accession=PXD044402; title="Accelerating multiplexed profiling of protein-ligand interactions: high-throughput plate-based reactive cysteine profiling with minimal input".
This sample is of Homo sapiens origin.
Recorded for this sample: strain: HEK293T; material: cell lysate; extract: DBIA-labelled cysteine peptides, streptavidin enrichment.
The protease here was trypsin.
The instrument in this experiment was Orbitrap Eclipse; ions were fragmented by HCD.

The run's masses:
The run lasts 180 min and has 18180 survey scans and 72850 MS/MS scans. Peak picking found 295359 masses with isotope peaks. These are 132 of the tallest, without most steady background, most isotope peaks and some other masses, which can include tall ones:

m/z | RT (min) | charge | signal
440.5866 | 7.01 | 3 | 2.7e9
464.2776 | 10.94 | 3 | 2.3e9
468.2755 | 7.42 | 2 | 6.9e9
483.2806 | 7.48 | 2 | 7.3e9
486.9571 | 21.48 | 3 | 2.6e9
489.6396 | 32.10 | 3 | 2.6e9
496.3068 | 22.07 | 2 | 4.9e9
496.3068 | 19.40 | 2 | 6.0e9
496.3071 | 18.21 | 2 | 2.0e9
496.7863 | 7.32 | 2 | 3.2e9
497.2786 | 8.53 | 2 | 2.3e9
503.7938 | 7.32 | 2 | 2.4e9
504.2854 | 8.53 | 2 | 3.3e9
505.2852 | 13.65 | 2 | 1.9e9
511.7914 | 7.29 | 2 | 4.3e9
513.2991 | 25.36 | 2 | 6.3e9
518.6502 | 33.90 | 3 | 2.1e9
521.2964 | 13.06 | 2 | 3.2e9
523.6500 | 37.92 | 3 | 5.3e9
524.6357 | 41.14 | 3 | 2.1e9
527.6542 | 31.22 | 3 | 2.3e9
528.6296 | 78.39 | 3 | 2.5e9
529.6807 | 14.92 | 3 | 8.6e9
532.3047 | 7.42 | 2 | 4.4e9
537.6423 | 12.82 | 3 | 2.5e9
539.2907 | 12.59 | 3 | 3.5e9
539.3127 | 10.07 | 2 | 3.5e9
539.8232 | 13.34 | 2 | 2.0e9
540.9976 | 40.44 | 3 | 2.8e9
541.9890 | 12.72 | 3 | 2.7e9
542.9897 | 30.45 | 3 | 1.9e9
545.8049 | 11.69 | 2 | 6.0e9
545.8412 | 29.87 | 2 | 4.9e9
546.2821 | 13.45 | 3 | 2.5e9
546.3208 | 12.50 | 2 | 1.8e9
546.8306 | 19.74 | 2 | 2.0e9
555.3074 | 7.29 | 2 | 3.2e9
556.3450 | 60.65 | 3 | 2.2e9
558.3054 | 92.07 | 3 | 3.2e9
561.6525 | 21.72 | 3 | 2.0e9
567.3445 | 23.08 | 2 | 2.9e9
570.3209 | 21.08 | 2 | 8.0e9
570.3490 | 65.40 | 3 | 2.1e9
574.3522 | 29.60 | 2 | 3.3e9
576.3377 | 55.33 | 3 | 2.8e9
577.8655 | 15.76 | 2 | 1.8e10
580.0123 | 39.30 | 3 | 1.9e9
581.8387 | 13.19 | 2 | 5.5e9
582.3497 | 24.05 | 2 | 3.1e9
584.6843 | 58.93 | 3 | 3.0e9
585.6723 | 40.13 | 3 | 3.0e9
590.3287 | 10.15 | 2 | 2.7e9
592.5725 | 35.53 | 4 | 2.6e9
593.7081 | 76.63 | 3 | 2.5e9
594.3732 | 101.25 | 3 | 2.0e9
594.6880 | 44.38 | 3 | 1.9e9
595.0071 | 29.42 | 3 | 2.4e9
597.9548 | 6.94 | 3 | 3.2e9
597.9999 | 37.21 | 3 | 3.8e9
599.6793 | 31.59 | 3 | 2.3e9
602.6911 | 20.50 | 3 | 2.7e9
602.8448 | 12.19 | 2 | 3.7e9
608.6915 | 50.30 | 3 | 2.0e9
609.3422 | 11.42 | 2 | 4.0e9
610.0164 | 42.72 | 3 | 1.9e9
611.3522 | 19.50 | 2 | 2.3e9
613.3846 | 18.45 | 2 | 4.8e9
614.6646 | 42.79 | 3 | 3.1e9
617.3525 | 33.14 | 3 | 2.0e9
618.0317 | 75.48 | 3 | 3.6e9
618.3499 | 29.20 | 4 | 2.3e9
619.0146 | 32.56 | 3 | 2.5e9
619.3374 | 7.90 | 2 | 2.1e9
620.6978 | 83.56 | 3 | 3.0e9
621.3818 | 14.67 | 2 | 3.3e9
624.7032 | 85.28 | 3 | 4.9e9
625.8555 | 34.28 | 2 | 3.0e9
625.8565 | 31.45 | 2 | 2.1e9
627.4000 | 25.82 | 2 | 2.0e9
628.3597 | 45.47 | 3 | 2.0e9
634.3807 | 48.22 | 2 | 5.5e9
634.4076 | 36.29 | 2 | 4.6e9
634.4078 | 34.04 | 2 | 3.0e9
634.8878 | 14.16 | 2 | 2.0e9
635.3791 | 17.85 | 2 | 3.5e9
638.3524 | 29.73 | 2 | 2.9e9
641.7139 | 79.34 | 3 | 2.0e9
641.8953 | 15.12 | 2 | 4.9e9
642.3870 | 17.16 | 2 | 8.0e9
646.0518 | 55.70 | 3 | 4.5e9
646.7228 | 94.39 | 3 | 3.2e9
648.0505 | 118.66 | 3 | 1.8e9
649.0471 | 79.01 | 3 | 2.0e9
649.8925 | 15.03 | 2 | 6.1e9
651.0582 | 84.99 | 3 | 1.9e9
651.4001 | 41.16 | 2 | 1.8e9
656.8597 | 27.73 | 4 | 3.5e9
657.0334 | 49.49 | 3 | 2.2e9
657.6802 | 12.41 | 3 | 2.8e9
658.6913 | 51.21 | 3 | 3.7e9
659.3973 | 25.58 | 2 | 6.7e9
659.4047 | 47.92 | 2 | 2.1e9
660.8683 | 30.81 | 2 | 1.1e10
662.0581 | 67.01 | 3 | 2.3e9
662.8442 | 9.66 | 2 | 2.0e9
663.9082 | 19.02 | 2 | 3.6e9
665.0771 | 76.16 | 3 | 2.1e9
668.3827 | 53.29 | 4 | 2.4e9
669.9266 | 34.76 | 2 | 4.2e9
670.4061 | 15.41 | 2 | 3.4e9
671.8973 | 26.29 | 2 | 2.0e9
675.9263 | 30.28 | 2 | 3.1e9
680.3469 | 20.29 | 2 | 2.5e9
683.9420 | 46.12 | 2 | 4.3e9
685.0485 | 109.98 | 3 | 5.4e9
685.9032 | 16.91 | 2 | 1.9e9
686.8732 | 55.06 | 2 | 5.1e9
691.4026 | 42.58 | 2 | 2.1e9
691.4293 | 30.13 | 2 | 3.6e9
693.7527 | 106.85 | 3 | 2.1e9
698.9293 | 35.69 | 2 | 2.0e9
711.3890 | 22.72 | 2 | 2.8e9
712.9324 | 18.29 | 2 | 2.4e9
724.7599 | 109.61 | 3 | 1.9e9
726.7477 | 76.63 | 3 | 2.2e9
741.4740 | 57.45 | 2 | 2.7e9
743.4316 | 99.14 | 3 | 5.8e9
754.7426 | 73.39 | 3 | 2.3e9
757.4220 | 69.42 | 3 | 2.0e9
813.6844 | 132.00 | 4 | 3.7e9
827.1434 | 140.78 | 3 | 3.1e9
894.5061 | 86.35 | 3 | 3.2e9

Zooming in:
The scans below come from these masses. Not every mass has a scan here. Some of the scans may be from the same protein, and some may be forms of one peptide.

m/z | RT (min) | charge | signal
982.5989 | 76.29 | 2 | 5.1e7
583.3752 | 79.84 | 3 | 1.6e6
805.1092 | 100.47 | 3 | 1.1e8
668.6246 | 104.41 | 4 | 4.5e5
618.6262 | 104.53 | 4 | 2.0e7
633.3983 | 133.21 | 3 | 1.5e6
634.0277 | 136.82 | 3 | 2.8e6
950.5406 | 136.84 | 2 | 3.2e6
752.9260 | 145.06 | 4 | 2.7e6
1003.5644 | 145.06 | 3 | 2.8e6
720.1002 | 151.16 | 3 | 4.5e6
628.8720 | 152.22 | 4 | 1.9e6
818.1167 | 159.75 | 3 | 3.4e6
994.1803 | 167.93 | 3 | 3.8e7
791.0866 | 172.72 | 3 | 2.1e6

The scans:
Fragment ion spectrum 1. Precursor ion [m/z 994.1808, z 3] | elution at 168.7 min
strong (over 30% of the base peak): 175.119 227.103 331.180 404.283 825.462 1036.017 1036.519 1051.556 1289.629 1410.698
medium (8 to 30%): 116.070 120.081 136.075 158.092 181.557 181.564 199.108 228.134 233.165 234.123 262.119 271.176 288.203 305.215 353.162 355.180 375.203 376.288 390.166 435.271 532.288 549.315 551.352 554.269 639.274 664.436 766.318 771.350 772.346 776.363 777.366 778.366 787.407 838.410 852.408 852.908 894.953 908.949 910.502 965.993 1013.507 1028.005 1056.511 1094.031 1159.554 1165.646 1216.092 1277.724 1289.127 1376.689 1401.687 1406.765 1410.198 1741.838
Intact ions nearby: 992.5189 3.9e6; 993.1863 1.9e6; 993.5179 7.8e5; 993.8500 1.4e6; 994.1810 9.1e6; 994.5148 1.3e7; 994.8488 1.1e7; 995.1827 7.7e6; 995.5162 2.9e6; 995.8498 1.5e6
Identified fragments: Imm-F (120.081), Imm-Y (136.075), y1-NH3 (158.092), y1 (175.119), y2-NH3 (271.176), y2 (288.203), int LNF (375.203), int PEY (390.166), y3 (435.271), y4-NH3 (532.288), y4 (549.315), y6 (825.462), y8 (1051.556), y10 (1277.724), y11 (1406.765)
Proposed sequence: LSARRDLIMDNC[Carbamidomethyl]EELIPEYLNFIR 90%
Source protein: Putative heat shock protein HSP 90-alpha A4 (HSP90AA4P, Q58FG1)

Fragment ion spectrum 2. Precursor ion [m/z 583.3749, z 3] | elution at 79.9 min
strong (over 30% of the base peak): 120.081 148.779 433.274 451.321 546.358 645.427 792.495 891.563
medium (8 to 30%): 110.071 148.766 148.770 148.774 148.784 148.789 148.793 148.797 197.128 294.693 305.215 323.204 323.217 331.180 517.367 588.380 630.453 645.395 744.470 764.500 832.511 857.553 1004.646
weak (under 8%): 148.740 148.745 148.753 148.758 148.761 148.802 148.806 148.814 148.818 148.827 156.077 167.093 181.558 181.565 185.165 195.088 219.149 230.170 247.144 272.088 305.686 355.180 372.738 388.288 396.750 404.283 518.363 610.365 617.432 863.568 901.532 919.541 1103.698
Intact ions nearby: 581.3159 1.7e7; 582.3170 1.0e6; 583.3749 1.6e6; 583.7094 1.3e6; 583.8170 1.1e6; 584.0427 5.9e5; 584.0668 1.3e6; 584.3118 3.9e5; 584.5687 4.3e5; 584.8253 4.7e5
Identified fragments: Imm-H (110.071), Imm-F (120.081), int GH-CO (167.093), int GH (195.088), int VF-CO (219.149), int VF (247.144), y2^2 (294.693), cleaved tag (305.215), y3^2 (323.204), y4^2 (372.738), b1 (433.274), y1 (451.321), a2 (518.363), b2 (546.358), y2 (588.380), a3 (617.432), y3 (645.395), b3 (645.427), y4 (744.470), a4 (764.500), b4 (792.495), y5 (857.553), a5 (863.568), b5 (891.563), b6 (1004.646)
Proposed sequence: [TMTpro]-QIVFVLVGHK[TMTpro] 99%
Source protein: Ras-related protein Rab-39B (RAB39B, Q96DA2)

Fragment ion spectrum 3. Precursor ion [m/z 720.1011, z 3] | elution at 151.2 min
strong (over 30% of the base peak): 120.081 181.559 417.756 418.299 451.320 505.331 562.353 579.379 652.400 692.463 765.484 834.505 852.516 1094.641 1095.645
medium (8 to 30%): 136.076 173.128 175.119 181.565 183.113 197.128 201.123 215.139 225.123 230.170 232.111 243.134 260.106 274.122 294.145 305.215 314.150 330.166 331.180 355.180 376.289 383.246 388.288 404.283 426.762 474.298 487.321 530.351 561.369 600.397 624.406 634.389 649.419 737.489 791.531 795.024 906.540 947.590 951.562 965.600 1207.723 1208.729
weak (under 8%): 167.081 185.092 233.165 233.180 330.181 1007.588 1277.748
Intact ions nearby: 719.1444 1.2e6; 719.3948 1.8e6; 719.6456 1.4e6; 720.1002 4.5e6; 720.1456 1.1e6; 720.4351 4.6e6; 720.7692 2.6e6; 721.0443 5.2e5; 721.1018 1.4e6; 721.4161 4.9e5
Identified fragments: Imm-F (120.081), int IS-CO (173.128), int IS-H2O (183.113), int IS (201.123), int LE-CO (215.139), int LE-H2O (225.123), int C[Carbamidomethyl]V-CO (232.111), int LE (243.134), int C[Carbamidomethyl]V (260.106), int LC[Carbamidomethyl] (274.122), cleaved tag (305.215), int SLE (330.166), b1 (418.299), y1 (451.320), b2-H2O (487.321), b2 (505.331), y2-H2O (561.369), y2-NH3 (562.353), y2 (579.379), a3 (624.406), b3-H2O (634.389), b3 (652.400), y3 (692.463), a4 (737.489), b4 (765.484), y4 (791.531), b5-H2O (834.505), b5 (852.516), b6-H2O (947.590), y5 (951.562), b6 (965.600), b7 (1094.641), b7 isotope (1095.645), b8 (1207.723), b8 isotope (1208.729)
Proposed sequence: [TMTpro]-LSFISLELC[Carbamidomethyl]VLQK[TMTpro] 99%
Source protein: Leucine-rich repeat-containing protein 40 (LRRC40, Q9H9A6)

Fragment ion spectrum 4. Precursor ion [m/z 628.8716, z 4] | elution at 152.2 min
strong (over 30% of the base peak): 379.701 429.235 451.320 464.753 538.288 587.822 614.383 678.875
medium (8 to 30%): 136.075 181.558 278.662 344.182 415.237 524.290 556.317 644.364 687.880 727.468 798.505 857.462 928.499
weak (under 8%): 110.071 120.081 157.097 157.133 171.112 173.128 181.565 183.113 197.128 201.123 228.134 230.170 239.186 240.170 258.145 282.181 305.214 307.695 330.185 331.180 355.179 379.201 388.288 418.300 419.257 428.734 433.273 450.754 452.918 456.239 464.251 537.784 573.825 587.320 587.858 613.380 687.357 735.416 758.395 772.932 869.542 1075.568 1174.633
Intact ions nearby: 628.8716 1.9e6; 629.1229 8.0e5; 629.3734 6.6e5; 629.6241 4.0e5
Identified fragments: Imm-H (110.071), Imm-F (120.081), Imm-Y (136.075), int GV (157.097), int AV (171.112), int LS-CO (173.128), int LS-H2O (183.113), int LS (201.123), int GVA (228.134), int SLG (258.145), b2^2 (278.662), cleaved tag (305.214), y2^2 (307.695), b3^2 (344.182), b4^2 (379.701), b1 (419.257), b5^2 (429.235), y1 (451.320), b6-NH3^2 (456.239), b6^2 (464.753), b7^2 (538.288), b2 (556.317), b8^2 (587.822), y9^2 (613.380), y2 (614.383), b9^2 (644.364), b10-H2O^2 (678.875), b3 (687.357), b10^2 (687.880), y3 (727.468), b11-H2O^2 (735.416), b4 (758.395), b12^2 (772.932), y4 (798.505), b5 (857.462), y5 (869.542), b6 (928.499), b7 (1075.568), b8 (1174.633)
Proposed sequence: [TMTpro]-NHMAVAFVLSLGVAALYK[TMTpro] 99%
Source protein: Cytochrome c oxidase subunit 6C (COX6C, P09669)

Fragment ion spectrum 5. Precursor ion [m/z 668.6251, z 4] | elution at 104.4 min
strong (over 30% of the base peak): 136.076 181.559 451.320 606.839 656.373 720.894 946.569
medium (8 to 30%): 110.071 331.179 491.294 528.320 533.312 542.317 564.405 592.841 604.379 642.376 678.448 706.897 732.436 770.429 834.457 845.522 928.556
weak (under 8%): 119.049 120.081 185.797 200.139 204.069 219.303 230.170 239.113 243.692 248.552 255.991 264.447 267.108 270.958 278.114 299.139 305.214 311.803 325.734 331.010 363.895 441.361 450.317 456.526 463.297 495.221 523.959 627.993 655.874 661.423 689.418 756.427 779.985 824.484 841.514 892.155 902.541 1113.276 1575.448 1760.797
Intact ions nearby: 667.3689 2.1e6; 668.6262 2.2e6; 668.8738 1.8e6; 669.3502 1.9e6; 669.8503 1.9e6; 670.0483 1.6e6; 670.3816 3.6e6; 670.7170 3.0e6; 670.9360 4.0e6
Identified fragments: Imm-H (110.071), Imm-Y (136.076), int TH (239.113), int HE (267.108), int YN (278.114), cleaved tag (305.214), y1 (451.320), a1 (463.297), b1 (491.294), int HEVE (495.221), b6-H2O^2 (533.312), b6^2 (542.317), y2 (564.405), b2 (604.379), b7^2 (606.839), b8^2 (656.373), y3-NH3 (661.423), y3 (678.448), b9^2 (720.894), b3 (732.436), b10^2 (770.429), y4-NH3 (824.484), b11^2 (834.457), y4 (841.514), b4 (845.522), b5-H2O (928.556), b5 (946.569)
Proposed sequence: [TMTpro]-WLQLTHEVEVQYYNIK[TMTpro] 99%
Source protein: Stromal interaction molecule 1 (STIM1, Q13586) (or a close relative)

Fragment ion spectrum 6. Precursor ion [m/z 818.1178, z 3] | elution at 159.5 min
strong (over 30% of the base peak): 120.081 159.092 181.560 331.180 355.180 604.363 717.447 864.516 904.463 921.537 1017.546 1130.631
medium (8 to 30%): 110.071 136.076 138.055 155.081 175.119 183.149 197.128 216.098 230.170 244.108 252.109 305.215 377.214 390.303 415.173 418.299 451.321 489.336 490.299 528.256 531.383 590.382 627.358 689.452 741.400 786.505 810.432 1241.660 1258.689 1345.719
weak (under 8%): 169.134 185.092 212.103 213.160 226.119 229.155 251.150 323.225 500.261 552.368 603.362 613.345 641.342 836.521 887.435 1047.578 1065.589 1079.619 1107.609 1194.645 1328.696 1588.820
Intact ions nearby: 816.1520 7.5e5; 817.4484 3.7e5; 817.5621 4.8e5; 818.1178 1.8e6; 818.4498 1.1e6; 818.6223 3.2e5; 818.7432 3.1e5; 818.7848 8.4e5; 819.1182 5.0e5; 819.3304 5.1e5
Identified fragments: Imm-H (110.071), Imm-F (120.081), Imm-Y (136.076), Imm-W (159.092), y1 (175.119), int SQ (216.098), int GW (244.108), int HI (251.150), int NH (252.109), cleaved tag (305.215), y3 (377.214), a1 (390.303), int YNH (415.173), b1 (418.299), b2 (489.336), y4 (490.299), int IYNH (528.256), b3 (604.363), y5 (627.358), a4 (689.452), b4 (717.447), y6 (741.400), a5 (836.521), b5 (864.516), y7-NH3 (887.435), y7 (904.463), b6 (921.537), y8 (1017.546), a7 (1079.619), b7 (1107.609), y9 (1130.631), b8 (1194.645), y10-NH3 (1241.660), y10 (1258.689), y11-NH3 (1328.696), y11 (1345.719), y13 (1588.820)
Proposed sequence: [TMTpro]-LADLFGWSQLIYNHITTR 99%
Source protein: Alpha-adducin (ADD1, P35611)

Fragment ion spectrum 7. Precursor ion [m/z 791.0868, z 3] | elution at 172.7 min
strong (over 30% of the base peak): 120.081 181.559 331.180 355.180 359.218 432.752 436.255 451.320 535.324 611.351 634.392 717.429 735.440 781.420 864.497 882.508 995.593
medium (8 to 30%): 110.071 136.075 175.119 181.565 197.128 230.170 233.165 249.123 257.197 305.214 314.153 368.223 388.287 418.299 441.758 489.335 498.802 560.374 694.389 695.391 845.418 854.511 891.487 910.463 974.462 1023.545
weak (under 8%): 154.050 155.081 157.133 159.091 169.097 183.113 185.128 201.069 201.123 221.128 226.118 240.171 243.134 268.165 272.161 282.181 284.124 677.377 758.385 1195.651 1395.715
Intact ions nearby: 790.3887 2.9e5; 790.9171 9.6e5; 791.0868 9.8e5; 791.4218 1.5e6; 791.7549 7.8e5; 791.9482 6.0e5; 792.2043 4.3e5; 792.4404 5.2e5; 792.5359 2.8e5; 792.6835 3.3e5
Identified fragments: Imm-F (120.081), int AL-CO (157.133), int VT-H2O (183.113), int AL (185.128), int VT (201.123), int TF-CO (221.128), int LE (243.134), int TF (249.123), int SAL (272.161), cleaved tag (305.214), b1 (436.255), y1 (451.320), b2 (535.324), y2 (611.351), b3 (634.392), y3-CH4SO (694.389), b4-H2O (717.429), b4 (735.440), y3 (758.385), y4-CH4SO (781.420), y4 (845.418), a5 (854.511), b5-H2O (864.497), b5 (882.508), y5-CH4SO (910.463), y5 (974.462), b6 (995.593), y6-CH4SO (1023.545), b8-H2O (1195.651)
Proposed sequence: [TMTpro]-MVVTFLMSALESM[Oxidation]C[Carbamidomethyl]K[TMTpro] 99%
Source protein: General transcription factor II-I (GTF2I, P78347)

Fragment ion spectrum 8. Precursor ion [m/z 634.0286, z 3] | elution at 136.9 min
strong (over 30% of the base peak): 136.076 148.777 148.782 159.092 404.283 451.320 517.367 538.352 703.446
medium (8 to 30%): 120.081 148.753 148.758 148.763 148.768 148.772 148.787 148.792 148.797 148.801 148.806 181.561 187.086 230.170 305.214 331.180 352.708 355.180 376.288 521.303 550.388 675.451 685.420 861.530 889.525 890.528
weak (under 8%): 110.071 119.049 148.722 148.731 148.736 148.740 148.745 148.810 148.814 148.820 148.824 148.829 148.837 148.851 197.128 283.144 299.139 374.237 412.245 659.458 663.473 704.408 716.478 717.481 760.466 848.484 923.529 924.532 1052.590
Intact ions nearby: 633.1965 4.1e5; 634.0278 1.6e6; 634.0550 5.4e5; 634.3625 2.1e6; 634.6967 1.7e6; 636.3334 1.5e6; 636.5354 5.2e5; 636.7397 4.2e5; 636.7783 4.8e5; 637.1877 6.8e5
Identified fragments: Imm-F (120.081), Imm-Y (136.076), Imm-W (159.092), cleaved tag (305.214), a1 (376.288), b1 (404.283), y1 (451.320), b2 (517.367), y2 (538.352), a3 (675.451), y3 (685.420), b3 (703.446), y4 (848.484), a4 (861.530), b4 (889.525), b5 (1052.590)
Proposed sequence: [TMTpro]-VLWWYYFSK[TMTpro] 99%
Source protein: Very long chain fatty acid elongase 5 (ELOVL5, Q9NYP7) (or a close relative)

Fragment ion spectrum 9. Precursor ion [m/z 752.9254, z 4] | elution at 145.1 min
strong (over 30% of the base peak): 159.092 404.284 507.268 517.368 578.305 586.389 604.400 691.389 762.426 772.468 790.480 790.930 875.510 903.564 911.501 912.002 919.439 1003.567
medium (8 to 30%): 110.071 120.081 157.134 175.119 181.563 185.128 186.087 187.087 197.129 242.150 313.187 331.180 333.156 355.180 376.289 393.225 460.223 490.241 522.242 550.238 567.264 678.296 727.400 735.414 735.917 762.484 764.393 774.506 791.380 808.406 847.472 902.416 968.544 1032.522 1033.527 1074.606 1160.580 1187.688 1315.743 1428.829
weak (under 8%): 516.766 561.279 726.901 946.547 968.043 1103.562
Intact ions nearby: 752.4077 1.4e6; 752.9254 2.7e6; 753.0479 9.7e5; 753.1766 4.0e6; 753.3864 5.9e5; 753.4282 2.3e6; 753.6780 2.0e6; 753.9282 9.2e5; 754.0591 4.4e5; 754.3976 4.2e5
Identified fragments: Imm-H (110.071), Imm-F (120.081), int LA-CO (157.134), Imm-W (159.092), y1 (175.119), int LA (185.128), int AN (186.087), int QL (242.150), int QLA (313.187), int ANF (333.156), a1 (376.289), y3 (393.225), b1 (404.284), y4-NH3 (490.241), y4 (507.268), b2 (517.368), int PSNNH (550.238), y5-NH3 (561.279), y5 (578.305), b3-H2O (586.389), b3 (604.400), int PSNNHQ (678.296), y6 (691.389), b10^2 (726.901), b10^2 isotope (727.400), y7 (762.426), a4 (762.484), b4-H2O (772.468), b4 (790.480), b11^2 (790.930), b12^2 (847.472), y8 (875.510), b5 (903.564), b13^2 (911.501), b13^2 isotope (912.002), y9 (946.547), b14^2 (968.043), b14^2 isotope (968.544), y10 (1003.567), y11 (1074.606), y12 (1187.688), b9 (1315.743), y14 (1428.829)
Proposed sequence: [TMTpro]-VLSWIPSNNHQLQLAGALAIANFAR 99%
Source protein: Rap1 GTPase-GDP dissociation stimulator 1 (RAP1GDS1, P52306)

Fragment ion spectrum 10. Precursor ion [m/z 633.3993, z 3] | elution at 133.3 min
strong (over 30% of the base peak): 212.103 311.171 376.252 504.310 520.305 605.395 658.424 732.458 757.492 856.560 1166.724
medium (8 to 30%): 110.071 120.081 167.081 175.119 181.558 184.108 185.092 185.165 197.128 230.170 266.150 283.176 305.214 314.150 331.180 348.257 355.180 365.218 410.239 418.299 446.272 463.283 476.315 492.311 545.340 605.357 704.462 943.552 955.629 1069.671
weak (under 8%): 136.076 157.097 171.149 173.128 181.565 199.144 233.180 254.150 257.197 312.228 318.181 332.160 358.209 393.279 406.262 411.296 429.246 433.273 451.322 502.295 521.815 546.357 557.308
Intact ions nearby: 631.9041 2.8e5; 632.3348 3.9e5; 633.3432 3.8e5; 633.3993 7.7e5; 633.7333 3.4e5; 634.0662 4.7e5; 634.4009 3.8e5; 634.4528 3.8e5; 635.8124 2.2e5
Identified fragments: int VV-CO (171.149), y1 (175.119), int PN-CO (184.108), int VP (197.128), int VV (199.144), int PN (212.103), cleaved tag (305.214), int VPN (311.171), int VVL (312.228), a1 (348.257), y3-NH3 (358.209), b1 (376.252), int VPNV (410.239), int VVVL (411.296), y4-NH3 (429.246), y4 (446.272), b2 (463.283), a3 (492.311), b3-H2O (502.295), b3 (520.305), y5 (545.340), y6 (658.424), a5 (704.462), b5 (732.458), y7 (757.492), y8 (856.560), b7 (943.552), y9 (955.629), y10 (1069.671), y11 (1166.724)
Proposed sequence: [TMTpro]-ASGLVPNVVVLVATVR 99%
Source protein: Monofunctional C1-tetrahydrofolate synthase, mitochondrial (MTHFD1L, Q6UB35)

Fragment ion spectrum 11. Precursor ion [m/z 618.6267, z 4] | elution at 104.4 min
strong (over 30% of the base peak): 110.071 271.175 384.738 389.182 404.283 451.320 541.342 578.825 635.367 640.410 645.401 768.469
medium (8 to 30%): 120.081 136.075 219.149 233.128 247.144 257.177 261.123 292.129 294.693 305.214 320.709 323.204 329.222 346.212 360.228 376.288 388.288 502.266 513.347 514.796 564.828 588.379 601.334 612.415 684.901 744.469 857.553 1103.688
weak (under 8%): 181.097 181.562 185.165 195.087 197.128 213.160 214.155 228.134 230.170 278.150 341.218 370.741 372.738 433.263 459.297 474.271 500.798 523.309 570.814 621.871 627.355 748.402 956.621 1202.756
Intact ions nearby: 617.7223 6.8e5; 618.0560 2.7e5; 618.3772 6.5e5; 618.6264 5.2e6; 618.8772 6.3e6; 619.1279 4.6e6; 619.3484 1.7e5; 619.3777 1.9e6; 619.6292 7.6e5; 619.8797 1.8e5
Compared with scan 2, the neutral mass is about 723.37 Da heavier. The peaks in common include that scan's y1, y2, y2^2, y3, y3^2, y4, y4^2 and y5.
Identified fragments: Imm-H (110.071), Imm-F (120.081), Imm-Y (136.075), int IV-CO (185.165), int GH (195.087), int IV (213.160), int VF-CO (219.149), int VQ (228.134), int PY-CO (233.128), int VF (247.144), int PY (261.123), b2^2 (271.175), int YQ (292.129), y2^2 (294.693), cleaved tag (305.214), b3^2 (320.709), y3^2 (323.204), int QIV (341.218), int VFV (346.212), int IVF (360.228), y4^2 (372.738), a1 (376.288), b4^2 (384.738), int QPY (389.182), b1 (404.283), b5^2 (433.263), y1 (451.320), int IVFV (459.297), int PYQI (502.266), a2 (513.347), b6^2 (514.796), b2 (541.342), b7^2 (578.825), y2 (588.379), int PYQIV (601.334), a3 (612.415), b8^2 (635.367), b3 (640.410), y3 (645.401), b9^2 (684.901), y4 (744.469), int PYQIVF (748.402), b4 (768.469), y5 (857.553), y6 (956.621), y7 (1103.688), y8 (1202.756)
Proposed sequence: [TMTpro]-VHVQPYQIVFVLVGHK[TMTpro] 99%
Source protein: Ras-related protein Rab-39B (RAB39B, Q96DA2)

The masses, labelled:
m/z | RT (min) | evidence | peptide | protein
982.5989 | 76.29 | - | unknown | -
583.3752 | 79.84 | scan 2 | [TMTpro]-QIVFVLVGHK[TMTpro] | RAB39B
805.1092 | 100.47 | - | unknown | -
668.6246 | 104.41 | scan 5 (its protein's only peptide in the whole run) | [TMTpro]-WLQLTHEVEVQYYNIK[TMTpro] | STIM1 (or a close relative) (rests on one peptide)
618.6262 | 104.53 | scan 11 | [TMTpro]-VHVQPYQIVFVLVGHK[TMTpro] | RAB39B
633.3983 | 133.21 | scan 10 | [TMTpro]-ASGLVPNVVVLVATVR | MTHFD1L
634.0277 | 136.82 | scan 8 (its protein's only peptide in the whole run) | [TMTpro]-VLWWYYFSK[TMTpro] | ELOVL5 (or a close relative) (rests on one peptide)
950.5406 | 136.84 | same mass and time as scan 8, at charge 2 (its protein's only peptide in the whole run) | [TMTpro]-VLWWYYFSK[TMTpro] | ELOVL5 (or a close relative) (rests on one peptide)
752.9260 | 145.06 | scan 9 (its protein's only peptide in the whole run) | [TMTpro]-VLSWIPSNNHQLQLAGALAIANFAR | RAP1GDS1 (rests on one peptide)
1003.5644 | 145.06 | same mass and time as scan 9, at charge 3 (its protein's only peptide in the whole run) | [TMTpro]-VLSWIPSNNHQLQLAGALAIANFAR | RAP1GDS1 (rests on one peptide)
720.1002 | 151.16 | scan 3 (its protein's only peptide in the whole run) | [TMTpro]-LSFISLELC[Carbamidomethyl]VLQK[TMTpro] | LRRC40 (rests on one peptide)
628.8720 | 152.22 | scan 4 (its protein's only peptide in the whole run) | [TMTpro]-NHMAVAFVLSLGVAALYK[TMTpro] | COX6C (rests on one peptide)
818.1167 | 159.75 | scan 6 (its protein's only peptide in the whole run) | [TMTpro]-LADLFGWSQLIYNHITTR | ADD1 (rests on one peptide)
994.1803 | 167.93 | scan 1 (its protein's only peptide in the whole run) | LSARRDLIMDNC[Carbamidomethyl]EELIPEYLNFIR | HSP90AA4P (rests on one peptide)
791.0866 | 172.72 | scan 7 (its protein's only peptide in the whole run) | [TMTpro]-MVVTFLMSALESM[Oxidation]C[Carbamidomethyl]K[TMTpro] | GTF2I (rests on one peptide)

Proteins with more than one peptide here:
- Scans 2 and 11: 2 peptides of Ras-related protein Rab-39B (RAB39B, Q96DA2). These scans cover residues 109-124 of its 213 residues.